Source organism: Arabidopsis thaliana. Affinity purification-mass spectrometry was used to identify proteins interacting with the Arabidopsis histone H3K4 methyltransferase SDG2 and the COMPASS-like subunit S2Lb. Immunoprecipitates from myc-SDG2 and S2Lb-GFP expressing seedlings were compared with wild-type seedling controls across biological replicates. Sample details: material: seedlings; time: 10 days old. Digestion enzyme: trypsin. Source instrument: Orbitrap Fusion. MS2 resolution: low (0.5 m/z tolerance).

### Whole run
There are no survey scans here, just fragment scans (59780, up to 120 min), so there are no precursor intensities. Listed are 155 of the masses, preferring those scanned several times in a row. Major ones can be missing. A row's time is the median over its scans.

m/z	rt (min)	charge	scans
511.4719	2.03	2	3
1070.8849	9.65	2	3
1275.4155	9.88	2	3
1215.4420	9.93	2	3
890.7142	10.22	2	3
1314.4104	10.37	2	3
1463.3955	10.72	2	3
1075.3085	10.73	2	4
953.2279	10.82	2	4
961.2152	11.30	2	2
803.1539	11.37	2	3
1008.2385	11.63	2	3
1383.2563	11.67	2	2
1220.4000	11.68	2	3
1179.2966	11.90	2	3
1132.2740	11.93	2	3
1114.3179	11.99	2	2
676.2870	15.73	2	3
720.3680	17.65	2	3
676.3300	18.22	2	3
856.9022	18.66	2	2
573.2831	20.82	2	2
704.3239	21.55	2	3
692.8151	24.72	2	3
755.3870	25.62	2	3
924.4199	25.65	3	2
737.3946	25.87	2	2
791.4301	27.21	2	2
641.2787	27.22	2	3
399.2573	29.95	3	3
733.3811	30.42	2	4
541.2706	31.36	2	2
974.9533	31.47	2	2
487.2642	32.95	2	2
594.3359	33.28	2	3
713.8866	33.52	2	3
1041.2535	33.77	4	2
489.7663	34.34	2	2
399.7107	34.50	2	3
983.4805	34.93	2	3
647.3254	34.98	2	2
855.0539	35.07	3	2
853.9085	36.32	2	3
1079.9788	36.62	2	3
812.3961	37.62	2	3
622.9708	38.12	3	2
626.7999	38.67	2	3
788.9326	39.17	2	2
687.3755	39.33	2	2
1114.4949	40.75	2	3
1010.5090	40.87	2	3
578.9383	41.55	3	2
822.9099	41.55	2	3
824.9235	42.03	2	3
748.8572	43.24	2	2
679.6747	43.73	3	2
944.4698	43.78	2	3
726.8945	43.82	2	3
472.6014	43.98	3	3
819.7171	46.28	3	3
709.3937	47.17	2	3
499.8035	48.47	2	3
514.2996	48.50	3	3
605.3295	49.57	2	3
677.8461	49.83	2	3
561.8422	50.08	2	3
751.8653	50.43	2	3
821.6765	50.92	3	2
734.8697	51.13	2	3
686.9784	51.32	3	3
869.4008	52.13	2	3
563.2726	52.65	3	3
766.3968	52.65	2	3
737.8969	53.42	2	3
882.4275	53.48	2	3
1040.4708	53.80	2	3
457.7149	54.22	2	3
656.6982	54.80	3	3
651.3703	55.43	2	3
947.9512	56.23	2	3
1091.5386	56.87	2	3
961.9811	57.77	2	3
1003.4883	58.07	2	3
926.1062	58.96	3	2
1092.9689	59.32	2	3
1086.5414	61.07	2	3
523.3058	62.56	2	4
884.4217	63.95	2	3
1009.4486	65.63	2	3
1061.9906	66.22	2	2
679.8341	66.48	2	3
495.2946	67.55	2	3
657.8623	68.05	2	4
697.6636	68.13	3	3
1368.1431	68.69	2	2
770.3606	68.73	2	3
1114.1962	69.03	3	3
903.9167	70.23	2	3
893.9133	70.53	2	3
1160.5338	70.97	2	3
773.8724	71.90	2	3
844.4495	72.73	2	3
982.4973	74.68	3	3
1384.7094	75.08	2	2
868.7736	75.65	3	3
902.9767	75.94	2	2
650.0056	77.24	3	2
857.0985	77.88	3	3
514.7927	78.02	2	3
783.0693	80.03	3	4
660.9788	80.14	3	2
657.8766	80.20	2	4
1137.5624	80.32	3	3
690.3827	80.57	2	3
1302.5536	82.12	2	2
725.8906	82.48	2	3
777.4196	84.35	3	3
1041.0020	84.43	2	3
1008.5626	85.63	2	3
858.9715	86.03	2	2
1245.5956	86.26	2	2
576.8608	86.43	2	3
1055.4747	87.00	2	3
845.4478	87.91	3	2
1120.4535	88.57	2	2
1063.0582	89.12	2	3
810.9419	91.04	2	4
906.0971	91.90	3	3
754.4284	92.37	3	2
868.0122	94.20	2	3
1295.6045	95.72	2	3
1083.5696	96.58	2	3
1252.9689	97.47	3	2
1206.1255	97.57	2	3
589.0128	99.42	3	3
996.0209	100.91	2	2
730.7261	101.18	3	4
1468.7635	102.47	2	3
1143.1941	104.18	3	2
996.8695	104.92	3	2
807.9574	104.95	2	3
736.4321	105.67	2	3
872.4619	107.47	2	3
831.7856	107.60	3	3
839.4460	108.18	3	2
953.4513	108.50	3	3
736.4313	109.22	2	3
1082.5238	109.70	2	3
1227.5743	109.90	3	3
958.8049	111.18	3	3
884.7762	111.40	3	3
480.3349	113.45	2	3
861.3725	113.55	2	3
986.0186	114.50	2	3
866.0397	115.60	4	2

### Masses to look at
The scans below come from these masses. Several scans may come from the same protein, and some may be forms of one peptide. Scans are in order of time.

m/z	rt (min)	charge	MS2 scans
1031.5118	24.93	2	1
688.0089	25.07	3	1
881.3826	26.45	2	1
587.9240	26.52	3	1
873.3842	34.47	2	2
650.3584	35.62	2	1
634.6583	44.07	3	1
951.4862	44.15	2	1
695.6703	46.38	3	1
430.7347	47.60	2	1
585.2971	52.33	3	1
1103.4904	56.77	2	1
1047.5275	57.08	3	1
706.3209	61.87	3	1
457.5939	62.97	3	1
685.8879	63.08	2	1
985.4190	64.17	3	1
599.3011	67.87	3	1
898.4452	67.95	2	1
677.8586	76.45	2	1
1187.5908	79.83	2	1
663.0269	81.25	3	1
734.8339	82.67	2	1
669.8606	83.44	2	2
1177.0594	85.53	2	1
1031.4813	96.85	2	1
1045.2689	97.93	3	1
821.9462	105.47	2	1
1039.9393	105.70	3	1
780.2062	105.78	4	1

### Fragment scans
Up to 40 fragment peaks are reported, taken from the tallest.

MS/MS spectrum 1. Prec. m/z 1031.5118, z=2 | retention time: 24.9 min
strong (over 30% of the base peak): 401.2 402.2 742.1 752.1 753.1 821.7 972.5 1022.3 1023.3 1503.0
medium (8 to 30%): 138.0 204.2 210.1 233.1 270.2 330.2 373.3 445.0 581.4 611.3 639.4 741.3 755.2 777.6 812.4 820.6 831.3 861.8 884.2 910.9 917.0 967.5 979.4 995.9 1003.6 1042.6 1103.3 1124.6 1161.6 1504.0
Candidate sequences:
1. LQC[Carbamidomethyl]ILSEQSHQVHETPR - 0.90
Source protein: phosphoribosylaminoimidazole carboxylase (AN1_LOCUS10229, A0A654EZT9)
Annotated peaks:
373.3  y3
611.3  b5-NH3
639.4  y5
831.3  y14++
910.9  y15++
972.5  b8
1003.6  y8
1022.3  parent-H2O++
1042.6  b9-NH3

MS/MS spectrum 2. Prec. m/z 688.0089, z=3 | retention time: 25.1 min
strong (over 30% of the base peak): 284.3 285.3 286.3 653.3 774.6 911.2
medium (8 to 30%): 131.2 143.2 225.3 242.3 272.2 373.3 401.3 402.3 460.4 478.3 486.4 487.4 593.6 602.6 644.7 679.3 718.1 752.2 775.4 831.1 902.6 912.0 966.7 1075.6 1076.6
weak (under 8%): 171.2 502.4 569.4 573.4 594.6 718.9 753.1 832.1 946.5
The same neutral mass as scan 1, in a different charge state and at about the same time. Shared peaks include scan 1's y3, y14++ and y15++.
Candidate sequences:
1. LQC[Carbamidomethyl]ILSEQSHQVHETPR - 0.90
Source protein: phosphoribosylaminoimidazole carboxylase (AN1_LOCUS10229, A0A654EZT9)
Annotated peaks:
225.3  b2-NH3
242.3  b2
272.2  y2
373.3  y3
718.1  y12++
774.6  y13++
831.1  y14++
911.2  y15++

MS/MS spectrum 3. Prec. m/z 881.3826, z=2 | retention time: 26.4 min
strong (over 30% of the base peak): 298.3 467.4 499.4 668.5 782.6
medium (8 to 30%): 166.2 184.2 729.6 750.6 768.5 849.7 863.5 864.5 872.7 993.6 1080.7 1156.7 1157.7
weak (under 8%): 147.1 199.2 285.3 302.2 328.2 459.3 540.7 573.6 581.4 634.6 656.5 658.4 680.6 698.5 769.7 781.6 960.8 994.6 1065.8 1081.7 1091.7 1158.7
Candidate sequences:
1. TPEMM[Oxidation]YTYATSAHSR - 0.85
2. TPEM[Oxidation]MYTYATSAHSR - 0.15
Source protein: phosphoribosylaminoimidazole carboxylase (AN1_LOCUS10229, A0A654EZT9)
Annotated peaks (first sequence):
199.2  b2
328.2  b3
459.3  b4
658.4  y6
729.6  y7
782.6  y13++
872.7  parent-H2O++
993.6  y9
994.6  y9 13C
1156.7  y10
1157.7  y10 13C

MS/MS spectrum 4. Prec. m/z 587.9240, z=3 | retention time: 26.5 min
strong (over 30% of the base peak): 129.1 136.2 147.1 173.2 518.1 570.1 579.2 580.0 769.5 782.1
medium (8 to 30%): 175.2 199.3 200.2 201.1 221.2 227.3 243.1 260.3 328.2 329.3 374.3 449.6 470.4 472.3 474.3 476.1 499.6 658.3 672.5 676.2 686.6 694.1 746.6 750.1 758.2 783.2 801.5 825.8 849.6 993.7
The same neutral mass as scan 3, in a different charge state and at about the same time. The peaks in common include that scan's b2, b3, y6, y9 and y13++.
Candidate sequences:
1. TPEMM[Oxidation]YTYATSAHSR - 0.60
2. TPEM[Oxidation]MYTYATSAHSR - 0.40
Source protein: phosphoribosylaminoimidazole carboxylase (AN1_LOCUS10229, A0A654EZT9)
Annotated peaks (first sequence):
136.2  imm. Y
175.2  y1
199.3  b2
328.2  b3
470.4  y4
579.2  y10++
658.3  y6
769.5  b6
782.1  y13++
993.7  y9

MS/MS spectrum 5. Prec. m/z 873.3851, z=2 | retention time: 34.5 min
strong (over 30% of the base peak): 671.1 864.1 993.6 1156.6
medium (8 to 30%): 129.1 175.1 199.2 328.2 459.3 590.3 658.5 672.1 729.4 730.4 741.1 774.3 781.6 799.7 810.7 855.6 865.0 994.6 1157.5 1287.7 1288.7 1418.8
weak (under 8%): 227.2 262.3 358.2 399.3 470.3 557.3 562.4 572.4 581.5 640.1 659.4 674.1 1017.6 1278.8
Relative to scan 3, the neutral mass is about 16.00 Da lighter. The peaks in common include that scan's b2, b3, b4, y6, y7, y9 and y10. Shifted by that mass, divided by the ion's charge: that scan's y13++ to 774.3.
Candidate sequences:
1. TPEMMYTYATSAHSR - 0.99
Source protein: phosphoribosylaminoimidazole carboxylase (AN1_LOCUS10229, A0A654EZT9)
Annotated peaks:
175.1  y1
199.2  b2
262.3  y2
328.2  b3
399.3  y3
459.3  b4
470.3  y4
557.3  y5
562.4  a5
572.4  b5-H2O
590.3  b5
658.5  y6
659.4  y6 13C
729.4  y7
730.4  y7 13C
774.3  y13++
864.1  parent-H2O++
993.6  y9
994.6  y9 13C
1017.6  b8
1156.6  y10
1157.5  y10 13C
1287.7  y11
1288.7  y11 13C
1418.8  y12

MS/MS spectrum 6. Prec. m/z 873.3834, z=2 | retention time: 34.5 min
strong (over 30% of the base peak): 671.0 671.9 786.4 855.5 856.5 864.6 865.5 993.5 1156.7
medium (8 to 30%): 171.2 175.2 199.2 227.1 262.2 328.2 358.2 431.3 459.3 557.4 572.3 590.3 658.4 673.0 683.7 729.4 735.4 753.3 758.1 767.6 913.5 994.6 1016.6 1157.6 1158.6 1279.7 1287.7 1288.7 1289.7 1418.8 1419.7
The same precursor as scan 5 and at about the same time. Shared peaks include scan 5's y2, y5, y6, y7, y9, y10, y11 and y12.
Candidate sequences:
1. TPEMMYTYATSAHSR - 0.99
Source protein: phosphoribosylaminoimidazole carboxylase (AN1_LOCUS10229, A0A654EZT9)
Annotated peaks:
171.2  a2
175.2  y1
199.2  b2
262.2  y2
328.2  b3
431.3  a4
459.3  b4
557.4  y5
572.3  b5-H2O
590.3  b5
658.4  y6
729.4  y7
735.4  b6-H2O
753.3  b6
786.4  b14++
864.6  parent-H2O++
993.5  y9
994.6  y9 13C
1156.7  y10
1157.6  y10 13C
1287.7  y11
1288.7  y11 13C
1418.8  y12
1419.7  y12 13C

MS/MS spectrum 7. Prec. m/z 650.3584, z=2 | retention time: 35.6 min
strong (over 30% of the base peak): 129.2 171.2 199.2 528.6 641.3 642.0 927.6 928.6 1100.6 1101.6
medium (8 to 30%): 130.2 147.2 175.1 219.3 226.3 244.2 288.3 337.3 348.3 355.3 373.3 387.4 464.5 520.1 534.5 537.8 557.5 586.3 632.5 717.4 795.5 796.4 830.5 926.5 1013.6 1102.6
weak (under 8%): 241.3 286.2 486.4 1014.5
Candidate sequences:
1. EDKPLC[Carbamidomethyl]AVVIR - 0.99
Source protein: Methionine--tRNA ligase, cytoplasmic (At4g13780, Q9SVN5)
Annotated peaks:
175.1  y1
288.3  y2
355.3  b3-H2O
373.3  b3
387.4  y3
464.5  y8++
486.4  y4
528.6  y9++
557.5  y5
586.3  y10++
641.3  parent-H2O++
717.4  y6
830.5  y7
927.6  y8
928.6  y8 13C

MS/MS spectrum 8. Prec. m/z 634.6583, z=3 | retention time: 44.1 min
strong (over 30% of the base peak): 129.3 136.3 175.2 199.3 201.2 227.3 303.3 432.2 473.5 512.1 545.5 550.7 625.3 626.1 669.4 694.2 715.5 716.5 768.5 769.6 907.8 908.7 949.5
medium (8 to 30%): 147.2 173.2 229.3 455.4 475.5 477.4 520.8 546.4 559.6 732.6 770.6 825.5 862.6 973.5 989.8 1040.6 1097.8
Candidate sequences:
1. M[Oxidation]GHITLVGQSM[Oxidation]GILEQR - 0.99
Source protein: phosphoribosylaminoimidazole carboxylase (AN1_LOCUS10229, A0A654EZT9)
Annotated peaks:
175.2  y1
303.3  y2
432.2  y3
455.4  b4
475.5  y8++
477.4  b9++
520.8  b10++
545.5  y4
546.4  y4 13C
669.4  b6
715.5  y6
716.5  y6 13C
768.5  b7
769.6  b7 13C
825.5  b8
862.6  y7
949.5  y8
1040.6  b10

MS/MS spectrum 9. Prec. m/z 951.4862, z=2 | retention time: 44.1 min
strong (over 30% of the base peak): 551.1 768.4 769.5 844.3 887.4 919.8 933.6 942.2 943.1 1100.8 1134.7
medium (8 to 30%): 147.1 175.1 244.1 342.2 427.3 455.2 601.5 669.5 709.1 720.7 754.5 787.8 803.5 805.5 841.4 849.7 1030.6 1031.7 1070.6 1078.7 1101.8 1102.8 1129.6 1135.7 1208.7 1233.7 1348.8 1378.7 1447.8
Same neutral mass as scan 8, at another charge and at about the same time. Shared peaks include that scan's b4, b6, b7 and y1.
Candidate sequences:
1. M[Oxidation]GHITLVGQSM[Oxidation]GILEQR - 0.90
Source protein: phosphoribosylaminoimidazole carboxylase (AN1_LOCUS10229, A0A654EZT9)
Annotated peaks:
175.1  y1
342.2  b3
427.3  a4
455.2  b4
669.5  b6
768.4  b7
849.7  y15++
942.2  parent-H2O++
1134.7  y10
1135.7  y10 13C
1233.7  y11
1447.8  y13

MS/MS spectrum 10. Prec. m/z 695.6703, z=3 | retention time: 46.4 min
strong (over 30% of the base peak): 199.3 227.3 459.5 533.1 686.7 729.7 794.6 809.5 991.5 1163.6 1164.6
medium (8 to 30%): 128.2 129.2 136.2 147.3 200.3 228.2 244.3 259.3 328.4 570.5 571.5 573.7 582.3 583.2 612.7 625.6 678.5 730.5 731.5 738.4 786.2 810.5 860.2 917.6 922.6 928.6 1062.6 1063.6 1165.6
Candidate sequences:
1. M[Oxidation]RDIVSQAM[Oxidation]VLAASSSDGSK - 0.90
Source protein: Methionine--tRNA ligase, cytoplasmic (At4g13780, Q9SVN5)
Annotated peaks:
129.2  y1-H2O
147.3  y1
459.5  b8++
533.1  b9++
582.3  b10++
738.4  y8
809.5  y9
810.5  y9 13C
917.6  b8
922.6  y10
1163.6  b10
1164.6  b10 13C

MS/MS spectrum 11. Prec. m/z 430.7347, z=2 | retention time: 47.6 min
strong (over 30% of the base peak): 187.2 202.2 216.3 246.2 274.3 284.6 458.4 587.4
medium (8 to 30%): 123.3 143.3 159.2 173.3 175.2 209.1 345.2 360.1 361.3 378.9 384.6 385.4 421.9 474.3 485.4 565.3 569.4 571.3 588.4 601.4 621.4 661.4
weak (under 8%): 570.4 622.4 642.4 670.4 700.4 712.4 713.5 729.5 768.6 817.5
Candidate sequences:
1. WSIAIDR - 0.40
2. SWALDLR - 0.30
3. SWEGILR - 0.10
4. none of these - 0.20
Source protein: hypothetical protein (AT9943_LOCUS7014, A0A7G2EAI0), if the peptide is right
Annotated peaks (first sequence):
175.2  y1
246.2  a2
274.3  b2
385.4  y3-H2O
421.9  parent-H2O++
458.4  b4
474.3  y4
569.4  y5-H2O
571.3  b5
587.4  y5
588.4  y5 13C

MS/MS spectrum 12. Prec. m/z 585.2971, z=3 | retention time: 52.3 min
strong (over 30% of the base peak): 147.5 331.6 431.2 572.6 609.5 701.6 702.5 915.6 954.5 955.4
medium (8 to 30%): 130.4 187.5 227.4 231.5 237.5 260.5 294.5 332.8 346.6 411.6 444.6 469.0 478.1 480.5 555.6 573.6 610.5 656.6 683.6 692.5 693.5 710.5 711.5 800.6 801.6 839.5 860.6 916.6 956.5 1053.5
Candidate sequences:
1. VHGWETEDVEQIAIK - 0.99
Source protein: Adenosine kinase 2 (ADK2, Q9LZG0)
Annotated peaks:
147.5  y1
237.5  b2
260.5  y2
294.5  b3
331.6  y3
411.6  b7-H2O++
444.6  y4
469.0  b8-H2O++
478.1  b8++
480.5  b4
555.6  y5-NH3
572.6  y5
609.5  b5
610.5  b5 13C
683.6  y6-H2O
692.5  b6-H2O
693.5  b6-H2O 13C
701.6  y6
702.5  y6 13C
710.5  b6
711.5  b6 13C
800.6  y7
801.6  y7 13C
839.5  b7
915.6  y8
916.6  y8 13C
954.5  b8
955.4  b8 13C
1053.5  b9

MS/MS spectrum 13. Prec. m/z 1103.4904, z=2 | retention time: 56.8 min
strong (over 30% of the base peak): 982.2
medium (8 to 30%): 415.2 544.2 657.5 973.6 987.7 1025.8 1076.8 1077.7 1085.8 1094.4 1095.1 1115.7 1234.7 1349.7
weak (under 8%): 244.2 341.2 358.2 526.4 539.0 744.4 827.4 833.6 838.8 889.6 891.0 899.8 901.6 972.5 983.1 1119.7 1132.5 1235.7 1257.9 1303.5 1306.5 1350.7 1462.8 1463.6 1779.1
Candidate sequences:
1. VGSPSGGSDLDC[Carbamidomethyl]SSGWLEGPNK - 0.99
Source protein: Putative tRNA (cytidine(32)/guanosine(34)-2'-O)-methyltransferase (At5g01230, B9DGA2)
Annotated peaks:
358.2  y3
415.2  y4
526.4  y5-H2O
544.2  y5
657.5  y6
744.4  b9
972.5  b11
982.2  y19++
987.7  y9
1025.8  y20++
1094.4  parent-H2O++
1132.5  b12
1234.7  y11
1235.7  y11 13C
1306.5  b14
1349.7  y12
1350.7  y12 13C
1462.8  y13
1463.6  y13 13C

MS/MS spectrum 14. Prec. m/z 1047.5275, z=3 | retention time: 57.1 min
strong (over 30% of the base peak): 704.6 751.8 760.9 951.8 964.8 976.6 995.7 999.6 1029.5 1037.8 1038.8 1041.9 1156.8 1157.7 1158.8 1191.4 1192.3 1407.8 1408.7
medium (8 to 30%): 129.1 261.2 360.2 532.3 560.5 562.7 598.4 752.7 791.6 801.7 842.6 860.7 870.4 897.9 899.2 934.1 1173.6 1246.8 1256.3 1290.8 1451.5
Candidate sequences:
1. VLSFIAKPDNAGYGSVIPDAHDAESHSLTK with an M+1 precursor - 0.80
2. VLSFIAKPDN[Deamidated]AGYGSVIPDAHDAESHSLTK - 0.10
Source protein: Methionine--tRNA ligase, cytoplasmic (At4g13780, Q9SVN5)
Annotated peaks (first sequence):
129.1  y1-H2O
532.3  a5
560.5  b5
598.4  y11++ or b12-H2O++
704.6  y13++
760.9  b15++ or y14++
976.6  y28+++
999.6  b20-H2O++
1156.8  b11
1191.4  y23++
1290.8  y25++
1407.8  y13
1408.7  y13 13C

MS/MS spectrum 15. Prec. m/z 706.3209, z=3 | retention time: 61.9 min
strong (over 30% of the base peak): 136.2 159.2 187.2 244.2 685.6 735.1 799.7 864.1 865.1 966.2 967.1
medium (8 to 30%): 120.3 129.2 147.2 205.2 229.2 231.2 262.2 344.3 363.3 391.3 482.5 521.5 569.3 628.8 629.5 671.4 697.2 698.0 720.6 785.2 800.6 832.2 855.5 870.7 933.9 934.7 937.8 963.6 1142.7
Candidate sequences:
1. DAGFEEVIAEDRTDQFM[Oxidation]K - 0.99
Source protein: Phosphoethanolamine N-methyltransferase 3 (NMT3, Q9C6B9)
Annotated peaks:
120.3  imm. F
129.2  y1-H2O
147.2  y1
159.2  a2
187.2  b2
244.2  b3
391.3  b4
569.3  y4
628.8  y10++
685.6  y11++
735.1  y12++
785.2  y6
799.7  y13++
864.1  y14++
937.8  y15++
966.2  y16++

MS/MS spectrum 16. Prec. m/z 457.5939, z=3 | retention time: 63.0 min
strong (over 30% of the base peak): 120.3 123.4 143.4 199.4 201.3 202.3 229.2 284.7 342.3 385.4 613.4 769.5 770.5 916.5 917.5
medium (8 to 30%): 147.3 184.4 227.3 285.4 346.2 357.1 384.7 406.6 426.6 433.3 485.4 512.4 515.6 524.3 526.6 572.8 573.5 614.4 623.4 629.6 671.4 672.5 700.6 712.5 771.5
Candidate sequences:
1. ILDLFGVTHEVK - 0.99
Source protein: phosphoribosylaminoimidazole carboxylase (AN1_LOCUS10229, A0A654EZT9)
Annotated peaks:
120.3  imm. F
147.3  y1
199.4  a2
227.3  b2
229.2  y2-NH3
342.3  b3
357.1  y6++
385.4  y7++
512.4  y4
515.6  y9++
572.8  y10++
613.4  y5
614.4  y5 13C
629.6  y11++
712.5  y6
769.5  y7
770.5  y7 13C
916.5  y8
917.5  y8 13C

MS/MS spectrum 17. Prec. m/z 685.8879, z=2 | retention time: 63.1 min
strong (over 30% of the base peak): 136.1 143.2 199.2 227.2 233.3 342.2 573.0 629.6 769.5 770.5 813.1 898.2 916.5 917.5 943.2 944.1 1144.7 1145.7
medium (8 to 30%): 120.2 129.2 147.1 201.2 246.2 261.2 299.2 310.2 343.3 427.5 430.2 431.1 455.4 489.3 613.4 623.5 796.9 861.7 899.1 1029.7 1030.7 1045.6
The same neutral mass as scan 16, at another charge and at about the same time. Shared peaks include that scan's b2, b3, y1, y5, y7, y8, y10++ and y11++.
Candidate sequences:
1. ILDLFGVTHEVK - 0.99
Source protein: phosphoribosylaminoimidazole carboxylase (AN1_LOCUS10229, A0A654EZT9)
Annotated peaks:
120.2  imm. F
129.2  y1-H2O
147.1  y1
199.2  a2
227.2  b2
246.2  y2
342.2  b3
427.5  a4
455.4  b4
573.0  y10++
613.4  y5
629.6  y11++
769.5  y7
770.5  y7 13C
916.5  y8
917.5  y8 13C
1029.7  y9
1030.7  y9 13C
1144.7  y10
1145.7  y10 13C

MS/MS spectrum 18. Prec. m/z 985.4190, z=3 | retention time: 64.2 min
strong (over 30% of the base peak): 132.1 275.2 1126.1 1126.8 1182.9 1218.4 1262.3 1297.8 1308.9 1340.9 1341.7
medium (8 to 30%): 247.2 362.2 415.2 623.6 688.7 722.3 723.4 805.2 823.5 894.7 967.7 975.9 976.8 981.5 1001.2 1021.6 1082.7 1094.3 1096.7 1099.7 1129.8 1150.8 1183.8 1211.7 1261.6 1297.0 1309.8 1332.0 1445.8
Candidate sequences:
1. NC[Carbamidomethyl]SASALSYGHM[Oxidation]VDSFDDSATVEEFAK - 0.99
Source protein: phosphoribosylaminoimidazole carboxylase (AN1_LOCUS10229, A0A654EZT9)
Annotated peaks:
247.2  a2
275.2  b2
362.2  b3
415.2  b4-H2O
623.6  y5
722.3  y6 or y19+++
823.5  y7
894.7  y8
981.5  y9
1001.2  y18++
1082.7  y19++
1096.7  y10
1126.1  y20++
1182.9  y21++
1211.7  y11
1218.4  y22++
1261.6  y23++
1297.0  y24++
1332.0  y25-H2O++
1340.9  y25++
1445.8  y13

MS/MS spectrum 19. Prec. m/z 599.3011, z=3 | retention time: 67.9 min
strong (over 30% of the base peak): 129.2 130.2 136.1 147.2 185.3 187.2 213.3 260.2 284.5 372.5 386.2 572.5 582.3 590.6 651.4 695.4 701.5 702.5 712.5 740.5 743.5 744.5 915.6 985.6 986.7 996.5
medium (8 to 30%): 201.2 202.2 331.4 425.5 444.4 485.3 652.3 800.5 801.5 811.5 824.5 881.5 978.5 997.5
Against scan 12, the neutral mass is about 42.01 Da heavier. Recurring here: that scan's y1, y2, y3, y4, y5, y6, y7 and y8. Moved by the same mass: scan 12's b5 to 651.4, b7 to 881.5, b8 to 996.5.
Candidate sequences:
1. [Acetyl]-VHGWETEDVEQIAIK - 0.75
2. none of these - 0.25
Source protein: Adenosine kinase 2 (ADK2, Q9LZG0), if the peptide is right
Annotated peaks:
129.2  y1-H2O
147.2  y1
260.2  y2
331.4  y3
444.4  y4
572.5  y5
651.4  b5
652.3  b5 13C
701.5  y6
702.5  y6 13C
800.5  y7
881.5  b7
915.6  y8
978.5  b8-H2O
996.5  b8
997.5  b8 13C

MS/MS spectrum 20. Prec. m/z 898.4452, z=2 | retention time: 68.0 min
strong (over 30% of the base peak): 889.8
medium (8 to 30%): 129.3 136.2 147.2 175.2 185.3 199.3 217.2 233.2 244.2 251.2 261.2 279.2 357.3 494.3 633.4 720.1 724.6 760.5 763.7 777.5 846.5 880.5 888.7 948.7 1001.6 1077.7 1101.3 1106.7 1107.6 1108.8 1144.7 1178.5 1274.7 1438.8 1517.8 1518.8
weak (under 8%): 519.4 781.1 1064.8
Candidate sequences:
1. [Acetyl]-VHGWETEDVEQIAIK - 0.25
2. none of these - 0.75
Source protein: Adenosine kinase 2 (ADK2, Q9LZG0), if the peptide is right
Annotated peaks:
129.3  y1-H2O
147.2  y1
251.2  a2
261.2  b2-H2O
279.2  b2
494.3  a4
633.4  b5-H2O
724.6  a6 or b12-H2O++
889.8  parent-H2O++
1077.7  b9-H2O
1274.7  y11
1517.8  y13

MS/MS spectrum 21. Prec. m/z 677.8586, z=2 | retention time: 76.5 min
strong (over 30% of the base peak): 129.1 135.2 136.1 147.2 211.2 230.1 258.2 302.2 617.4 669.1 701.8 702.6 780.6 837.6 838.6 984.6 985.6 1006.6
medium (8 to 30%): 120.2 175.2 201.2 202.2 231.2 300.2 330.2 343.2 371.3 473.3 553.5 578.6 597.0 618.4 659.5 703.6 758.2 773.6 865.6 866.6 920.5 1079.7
Candidate sequences:
1. AGELFGYPLM[Oxidation]IK - 0.99
Source protein: phosphoribosylaminoimidazole carboxylase (AN1_LOCUS10229, A0A654EZT9)
Annotated peaks:
120.2  imm. F
129.1  b2
136.1  imm. Y
147.2  y1
230.1  a3
258.2  b3
343.2  a4
371.3  b4
617.4  y5
618.4  y5 13C
669.1  parent-H2O++
780.6  y6
837.6  y7
838.6  y7 13C
920.5  a9
984.6  y8
1079.7  y9-H2O

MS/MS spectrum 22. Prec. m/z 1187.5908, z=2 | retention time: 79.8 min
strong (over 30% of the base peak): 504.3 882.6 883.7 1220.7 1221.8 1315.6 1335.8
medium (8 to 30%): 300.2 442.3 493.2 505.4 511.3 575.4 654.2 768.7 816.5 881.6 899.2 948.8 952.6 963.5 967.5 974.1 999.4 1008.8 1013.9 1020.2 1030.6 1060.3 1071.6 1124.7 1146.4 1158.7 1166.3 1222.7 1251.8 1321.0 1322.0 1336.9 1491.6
Candidate sequences:
1. EADGSSYQSLDPIQPPIAPPYK with an M+1 precursor - 0.90
Source protein: Putative tRNA (cytidine(32)/guanosine(34)-2'-O)-methyltransferase (At5g01230, B9DGA2)
Annotated peaks:
442.3  b5-H2O
504.3  y4
505.4  y4 13C
575.4  y5
768.7  y14++
882.6  y8
883.7  y8 13C
1220.7  y11
1221.8  y11 13C
1335.8  y12
1336.9  y12 13C
1491.6  b14

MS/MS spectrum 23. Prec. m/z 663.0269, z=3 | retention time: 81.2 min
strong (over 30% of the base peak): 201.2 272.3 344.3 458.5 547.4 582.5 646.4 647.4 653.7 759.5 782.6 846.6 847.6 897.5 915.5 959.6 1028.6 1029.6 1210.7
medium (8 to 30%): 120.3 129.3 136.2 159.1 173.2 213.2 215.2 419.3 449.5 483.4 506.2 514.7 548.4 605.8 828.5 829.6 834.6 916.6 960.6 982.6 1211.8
Candidate sequences:
1. ATRLDGVDSLLSIVQM[Oxidation]PR - 0.99
Source protein: phosphoribosylaminoimidazole carboxylase (AN1_LOCUS10229, A0A654EZT9)
Annotated peaks:
173.2  b2
272.3  y2
419.3  y3
449.5  b9-H2O++
458.5  b9++
506.2  b10-H2O++ or b10-NH3++
514.7  b10++
547.4  y4
548.4  y4 13C
605.8  y16+++ or b12-H2O++
646.4  y5
647.4  y5 13C
759.5  y6
828.5  b8
846.6  y7
847.6  y7 13C
897.5  b9-H2O
915.5  b9
916.6  b9 13C
959.6  y8
960.6  y8 13C
1028.6  b10
1029.6  b10 13C
1210.7  b12-H2O
1211.8  b12-H2O 13C

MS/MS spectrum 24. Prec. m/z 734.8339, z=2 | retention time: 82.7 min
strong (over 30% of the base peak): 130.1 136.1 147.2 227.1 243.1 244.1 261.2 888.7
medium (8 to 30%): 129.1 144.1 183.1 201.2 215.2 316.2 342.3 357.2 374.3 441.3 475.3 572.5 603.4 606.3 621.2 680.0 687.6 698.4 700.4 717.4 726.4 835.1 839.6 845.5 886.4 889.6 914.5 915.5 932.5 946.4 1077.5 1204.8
Candidate sequences:
1. LETEGWESYLNQ - 0.99
Source protein: phosphoribosylaminoimidazole carboxylase (AN1_LOCUS10229, A0A654EZT9)
Annotated peaks:
129.1  y1-H2O
130.1  y1-NH3
136.1  imm. Y
147.2  y1
215.2  a2
243.1  b2
244.1  y2-NH3
261.2  y2
316.2  a3
357.2  y3-NH3
374.3  y3
606.3  y5-H2O
698.4  b6-H2O
845.5  b7
914.5  b8-H2O
932.5  b8
1077.5  b9-H2O

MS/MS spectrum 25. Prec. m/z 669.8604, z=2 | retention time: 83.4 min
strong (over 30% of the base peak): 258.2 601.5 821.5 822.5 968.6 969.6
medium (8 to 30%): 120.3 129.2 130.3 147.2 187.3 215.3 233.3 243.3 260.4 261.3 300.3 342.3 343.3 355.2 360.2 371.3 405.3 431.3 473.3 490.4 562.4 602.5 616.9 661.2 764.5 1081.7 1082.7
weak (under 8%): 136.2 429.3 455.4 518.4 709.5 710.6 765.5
Compared with scan 21, this peptide measures about 16.00 Da lighter. The peaks in common include scan 21's b3, b4 and y1. Moved by the same mass: scan 21's y5 to 601.5, y6 to 764.5, y7 to 821.5, y8 to 968.6.
Candidate sequences:
1. AGELFGYPLMIK - 0.99
Source protein: phosphoribosylaminoimidazole carboxylase (AN1_LOCUS10229, A0A654EZT9)
Annotated peaks:
120.3  imm. F
129.2  b2 or y1-H2O
136.2  imm. Y
147.2  y1
243.3  y2-NH3
258.2  b3
260.4  y2
343.3  a4
371.3  b4
490.4  a5
518.4  b5
601.5  y5
602.5  y5 13C
661.2  parent-H2O++
764.5  y6
765.5  y6 13C
821.5  y7
822.5  y7 13C
968.6  y8
969.6  y8 13C
1081.7  y9
1082.7  y9 13C

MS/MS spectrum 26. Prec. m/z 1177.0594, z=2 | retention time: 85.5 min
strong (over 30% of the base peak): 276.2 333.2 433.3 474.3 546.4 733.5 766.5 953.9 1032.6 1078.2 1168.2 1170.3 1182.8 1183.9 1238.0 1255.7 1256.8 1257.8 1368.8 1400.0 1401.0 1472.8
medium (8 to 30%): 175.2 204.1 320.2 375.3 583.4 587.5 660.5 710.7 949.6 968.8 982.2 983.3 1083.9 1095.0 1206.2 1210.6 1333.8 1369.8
Candidate sequences:
1. TAM[Oxidation]LISSEGNYYLQASQFWK - 0.90
Source protein: Methionine--tRNA ligase, cytoplasmic (At4g13780, Q9SVN5)
Annotated peaks:
320.2  b3
333.2  y2
433.3  b4
546.4  b5
766.5  y6
1168.2  parent-H2O++
1333.8  y10

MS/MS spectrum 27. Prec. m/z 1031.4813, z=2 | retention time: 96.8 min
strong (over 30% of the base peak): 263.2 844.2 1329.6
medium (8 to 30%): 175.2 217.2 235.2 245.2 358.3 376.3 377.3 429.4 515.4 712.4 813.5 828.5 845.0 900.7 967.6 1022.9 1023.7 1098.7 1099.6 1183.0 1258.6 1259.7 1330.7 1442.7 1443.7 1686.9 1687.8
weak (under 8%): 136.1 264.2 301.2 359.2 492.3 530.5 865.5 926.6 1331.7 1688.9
Candidate sequences:
1. VYIPFLAC[Carbamidomethyl]GDLTGYDSDR - 0.99
Source protein: Putative tRNA (cytidine(32)/guanosine(34)-2'-O)-methyltransferase (At5g01230, B9DGA2)
Annotated peaks:
136.1  imm. Y
175.2  y1
235.2  a2
245.2  b2-H2O
263.2  b2
358.3  b3-H2O
376.3  b3
492.3  y4
712.4  y6
813.5  y7
844.2  y15++
900.7  y16++
926.6  y8
1098.7  y10
1099.6  y10 13C
1258.6  y11
1259.7  y11 13C
1329.6  y12
1330.7  y12 13C
1442.7  y13
1443.7  y13 13C
1686.9  y15
1687.8  y15 13C

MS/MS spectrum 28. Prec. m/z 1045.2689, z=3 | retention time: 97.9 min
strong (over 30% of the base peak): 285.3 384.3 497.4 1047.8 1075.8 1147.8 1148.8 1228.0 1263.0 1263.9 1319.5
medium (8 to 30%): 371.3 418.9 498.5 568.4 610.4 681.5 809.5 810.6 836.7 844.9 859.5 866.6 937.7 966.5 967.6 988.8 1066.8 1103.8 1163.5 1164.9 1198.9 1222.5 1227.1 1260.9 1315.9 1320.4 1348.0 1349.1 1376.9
Candidate sequences:
1. GVQVIIAGAGGAAHLPGM[Oxidation]VASLTPLPVIGVPVR - 0.90
Source protein: phosphoribosylaminoimidazole carboxylase (AN1_LOCUS10229, A0A654EZT9)
Annotated peaks:
285.3  b3
371.3  y3
384.3  b4
418.9  y8++
497.4  b5
610.4  b6
681.5  b7
836.7  y8
866.6  b10
937.7  b21++
966.5  y19++
1047.8  b13-H2O
1147.8  y11
1148.8  y11 13C
1163.5  y24++
1198.9  y25++
1227.1  y26++
1260.9  y12
1263.0  y27++
1315.9  b15
1319.5  y28++
1348.0  y13
1349.1  y13 13C

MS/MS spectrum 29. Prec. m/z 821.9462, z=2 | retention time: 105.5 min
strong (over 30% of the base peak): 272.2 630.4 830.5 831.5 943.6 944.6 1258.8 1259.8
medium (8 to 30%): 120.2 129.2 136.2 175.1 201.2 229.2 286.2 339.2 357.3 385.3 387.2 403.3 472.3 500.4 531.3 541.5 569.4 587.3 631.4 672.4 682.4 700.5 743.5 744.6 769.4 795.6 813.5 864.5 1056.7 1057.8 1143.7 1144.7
Candidate sequences:
1. LDGVDSLLSIVQMPR - 0.99
Source protein: phosphoribosylaminoimidazole carboxylase (AN1_LOCUS10229, A0A654EZT9)
Annotated peaks:
175.1  y1
201.2  a2
229.2  b2
272.2  y2
286.2  b3
357.3  a4
385.3  b4
403.3  y3
472.3  a5 or y8++
500.4  b5
531.3  y4
569.4  b6-H2O
587.3  b6
630.4  y5
631.4  y5 13C
672.4  a7
682.4  b7-H2O
700.5  b7
743.5  y6
744.6  y6 13C
795.6  b8-H2O
830.5  y7
831.5  y7 13C
943.6  y8
944.6  y8 13C
1056.7  y9
1057.8  y9 13C
1143.7  y10
1144.7  y10 13C
1258.8  y11
1259.8  y11 13C

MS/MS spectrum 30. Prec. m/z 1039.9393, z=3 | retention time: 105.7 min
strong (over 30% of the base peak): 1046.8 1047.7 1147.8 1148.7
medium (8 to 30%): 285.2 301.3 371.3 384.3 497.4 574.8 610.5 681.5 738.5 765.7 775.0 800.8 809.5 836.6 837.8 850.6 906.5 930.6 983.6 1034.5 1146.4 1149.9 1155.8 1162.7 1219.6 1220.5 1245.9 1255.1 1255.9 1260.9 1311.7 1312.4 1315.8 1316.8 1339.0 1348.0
Relative to scan 28, this peptide measures about 15.99 Da lighter. The peaks in common include scan 28's b6, b7, b15, y3, y8, y11, y12 and y13. Moved by the same mass, divided by the ion's charge: scan 28's y26++ to 1219.6, y27++ to 1255.1, y28++ to 1311.7.
Candidate sequences:
1. GVQVIIAGAGGAAHLPGMVASLTPLPVIGVPVR - 0.99
Source protein: phosphoribosylaminoimidazole carboxylase (AN1_LOCUS10229, A0A654EZT9)
Annotated peaks:
285.2  b3
371.3  y3
384.3  b4
497.4  b5
610.5  b6
681.5  b7
738.5  b8
800.8  b18++
809.5  b9
836.6  y8
837.8  y8 13C
850.6  b19++
906.5  b11-NH3 or y29-H2O+++
1046.8  y10
1047.7  y10 13C
1146.4  y24-H2O++
1147.8  y11
1148.7  y11 13C
1219.6  y26++
1245.9  y27-H2O++
1255.1  y27++
1260.9  y12
1311.7  y28++
1315.8  b15
1348.0  y13

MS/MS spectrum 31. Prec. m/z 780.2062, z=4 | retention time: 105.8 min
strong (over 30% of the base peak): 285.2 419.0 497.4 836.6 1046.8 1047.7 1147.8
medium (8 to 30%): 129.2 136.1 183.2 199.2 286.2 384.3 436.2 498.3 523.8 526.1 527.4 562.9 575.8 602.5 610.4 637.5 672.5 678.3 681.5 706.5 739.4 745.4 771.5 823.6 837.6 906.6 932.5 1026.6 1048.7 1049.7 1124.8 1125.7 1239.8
Same neutral mass as scan 30, at another charge and at about the same time. The peaks in common include that scan's b3, b4, b5, b6, b7, y8, y10 and y11.
Candidate sequences:
1. GVQVIIAGAGGAAHLPGMVASLTPLPVIGVPVR - 0.90
Source protein: phosphoribosylaminoimidazole carboxylase (AN1_LOCUS10229, A0A654EZT9)
Annotated peaks:
129.2  a2
285.2  b3
384.3  b4
419.0  y8++
497.4  b5
523.8  y10++
527.4  y5
610.4  b6
681.5  b7
836.6  y8
837.6  y8 13C
906.6  b11-NH3
1046.8  y10
1047.7  y10 13C
1147.8  y11
1239.8  b27++

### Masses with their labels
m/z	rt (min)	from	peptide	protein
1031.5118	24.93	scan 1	LQC[Carbamidomethyl]ILSEQSHQVHETPR	phosphoribosylaminoimidazole carboxylase (A0A654EZT9)
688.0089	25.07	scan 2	LQC[Carbamidomethyl]ILSEQSHQVHETPR	phosphoribosylaminoimidazole carboxylase (A0A654EZT9)
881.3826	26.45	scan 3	TPEMM[Oxidation]YTYATSAHSR (site uncertain)	phosphoribosylaminoimidazole carboxylase (A0A654EZT9)
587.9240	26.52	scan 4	TPEMM[Oxidation]YTYATSAHSR (site uncertain)	phosphoribosylaminoimidazole carboxylase (A0A654EZT9)
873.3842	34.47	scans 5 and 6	TPEMMYTYATSAHSR	phosphoribosylaminoimidazole carboxylase (A0A654EZT9)
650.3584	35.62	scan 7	EDKPLC[Carbamidomethyl]AVVIR	At4g13780
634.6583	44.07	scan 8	M[Oxidation]GHITLVGQSM[Oxidation]GILEQR	phosphoribosylaminoimidazole carboxylase (A0A654EZT9)
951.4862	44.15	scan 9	M[Oxidation]GHITLVGQSM[Oxidation]GILEQR	phosphoribosylaminoimidazole carboxylase (A0A654EZT9)
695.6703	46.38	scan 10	M[Oxidation]RDIVSQAM[Oxidation]VLAASSSDGSK	At4g13780
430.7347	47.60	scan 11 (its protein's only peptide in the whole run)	WSIAIDR (only a guess)	hypothetical protein (A0A7G2EAI0), if the peptide is right (rests on one peptide)
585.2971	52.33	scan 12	VHGWETEDVEQIAIK	ADK2
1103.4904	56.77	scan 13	VGSPSGGSDLDC[Carbamidomethyl]SSGWLEGPNK	Putative tRNA (cytidine(32)/guanosine(34)-2'-O)-methyltransferase (B9DGA2)
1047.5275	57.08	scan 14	VLSFIAKPDNAGYGSVIPDAHDAESHSLTK with an M+1 precursor (uncertain)	At4g13780
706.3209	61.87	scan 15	DAGFEEVIAEDRTDQFM[Oxidation]K	NMT3
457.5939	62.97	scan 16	ILDLFGVTHEVK	phosphoribosylaminoimidazole carboxylase (A0A654EZT9)
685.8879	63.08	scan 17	ILDLFGVTHEVK	phosphoribosylaminoimidazole carboxylase (A0A654EZT9)
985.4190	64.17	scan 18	NC[Carbamidomethyl]SASALSYGHM[Oxidation]VDSFDDSATVEEFAK	phosphoribosylaminoimidazole carboxylase (A0A654EZT9)
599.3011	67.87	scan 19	[Acetyl]-VHGWETEDVEQIAIK (uncertain)	ADK2, if the peptide is right
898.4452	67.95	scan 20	[Acetyl]-VHGWETEDVEQIAIK (only a guess)	ADK2, if the peptide is right
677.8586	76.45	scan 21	AGELFGYPLM[Oxidation]IK	phosphoribosylaminoimidazole carboxylase (A0A654EZT9)
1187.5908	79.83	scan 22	EADGSSYQSLDPIQPPIAPPYK with an M+1 precursor	Putative tRNA (cytidine(32)/guanosine(34)-2'-O)-methyltransferase (B9DGA2)
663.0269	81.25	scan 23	ATRLDGVDSLLSIVQM[Oxidation]PR	phosphoribosylaminoimidazole carboxylase (A0A654EZT9)
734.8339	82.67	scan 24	LETEGWESYLNQ	phosphoribosylaminoimidazole carboxylase (A0A654EZT9)
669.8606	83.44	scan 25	AGELFGYPLMIK	phosphoribosylaminoimidazole carboxylase (A0A654EZT9)
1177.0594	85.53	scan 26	TAM[Oxidation]LISSEGNYYLQASQFWK	At4g13780
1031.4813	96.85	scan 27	VYIPFLAC[Carbamidomethyl]GDLTGYDSDR	Putative tRNA (cytidine(32)/guanosine(34)-2'-O)-methyltransferase (B9DGA2)
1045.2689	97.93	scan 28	GVQVIIAGAGGAAHLPGM[Oxidation]VASLTPLPVIGVPVR	phosphoribosylaminoimidazole carboxylase (A0A654EZT9)
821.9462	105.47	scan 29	LDGVDSLLSIVQMPR	phosphoribosylaminoimidazole carboxylase (A0A654EZT9)
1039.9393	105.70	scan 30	GVQVIIAGAGGAAHLPGMVASLTPLPVIGVPVR	phosphoribosylaminoimidazole carboxylase (A0A654EZT9)
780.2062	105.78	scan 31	GVQVIIAGAGGAAHLPGMVASLTPLPVIGVPVR	phosphoribosylaminoimidazole carboxylase (A0A654EZT9)

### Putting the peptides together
- Scans 1, 2, 3, 4, 5, 6, 8, 9, 16, 17, 18, 21, 23, 24, 25, 28, 29, 30 and 31: 10 peptides of phosphoribosylaminoimidazole carboxylase (AN1_LOCUS10229, A0A654EZT9). These scans cover residues 124-150, 219-230, 443-476, 496-507, 514-579 and 631-642 of its 642 residues.
- Scans 7, 10, 14 and 26: 4 peptides of Methionine--tRNA ligase, cytoplasmic (At4g13780, Q9SVN5). These scans cover residues 412-441, 469-488, 492-502 and 702-721 of its 797 residues.
- Scans 13, 22 and 27: 3 peptides of Putative tRNA (cytidine(32)/guanosine(34)-2'-O)-methyltransferase (At5g01230, B9DGA2). These scans cover residues 227-266 and 273-294 of its 309 residues.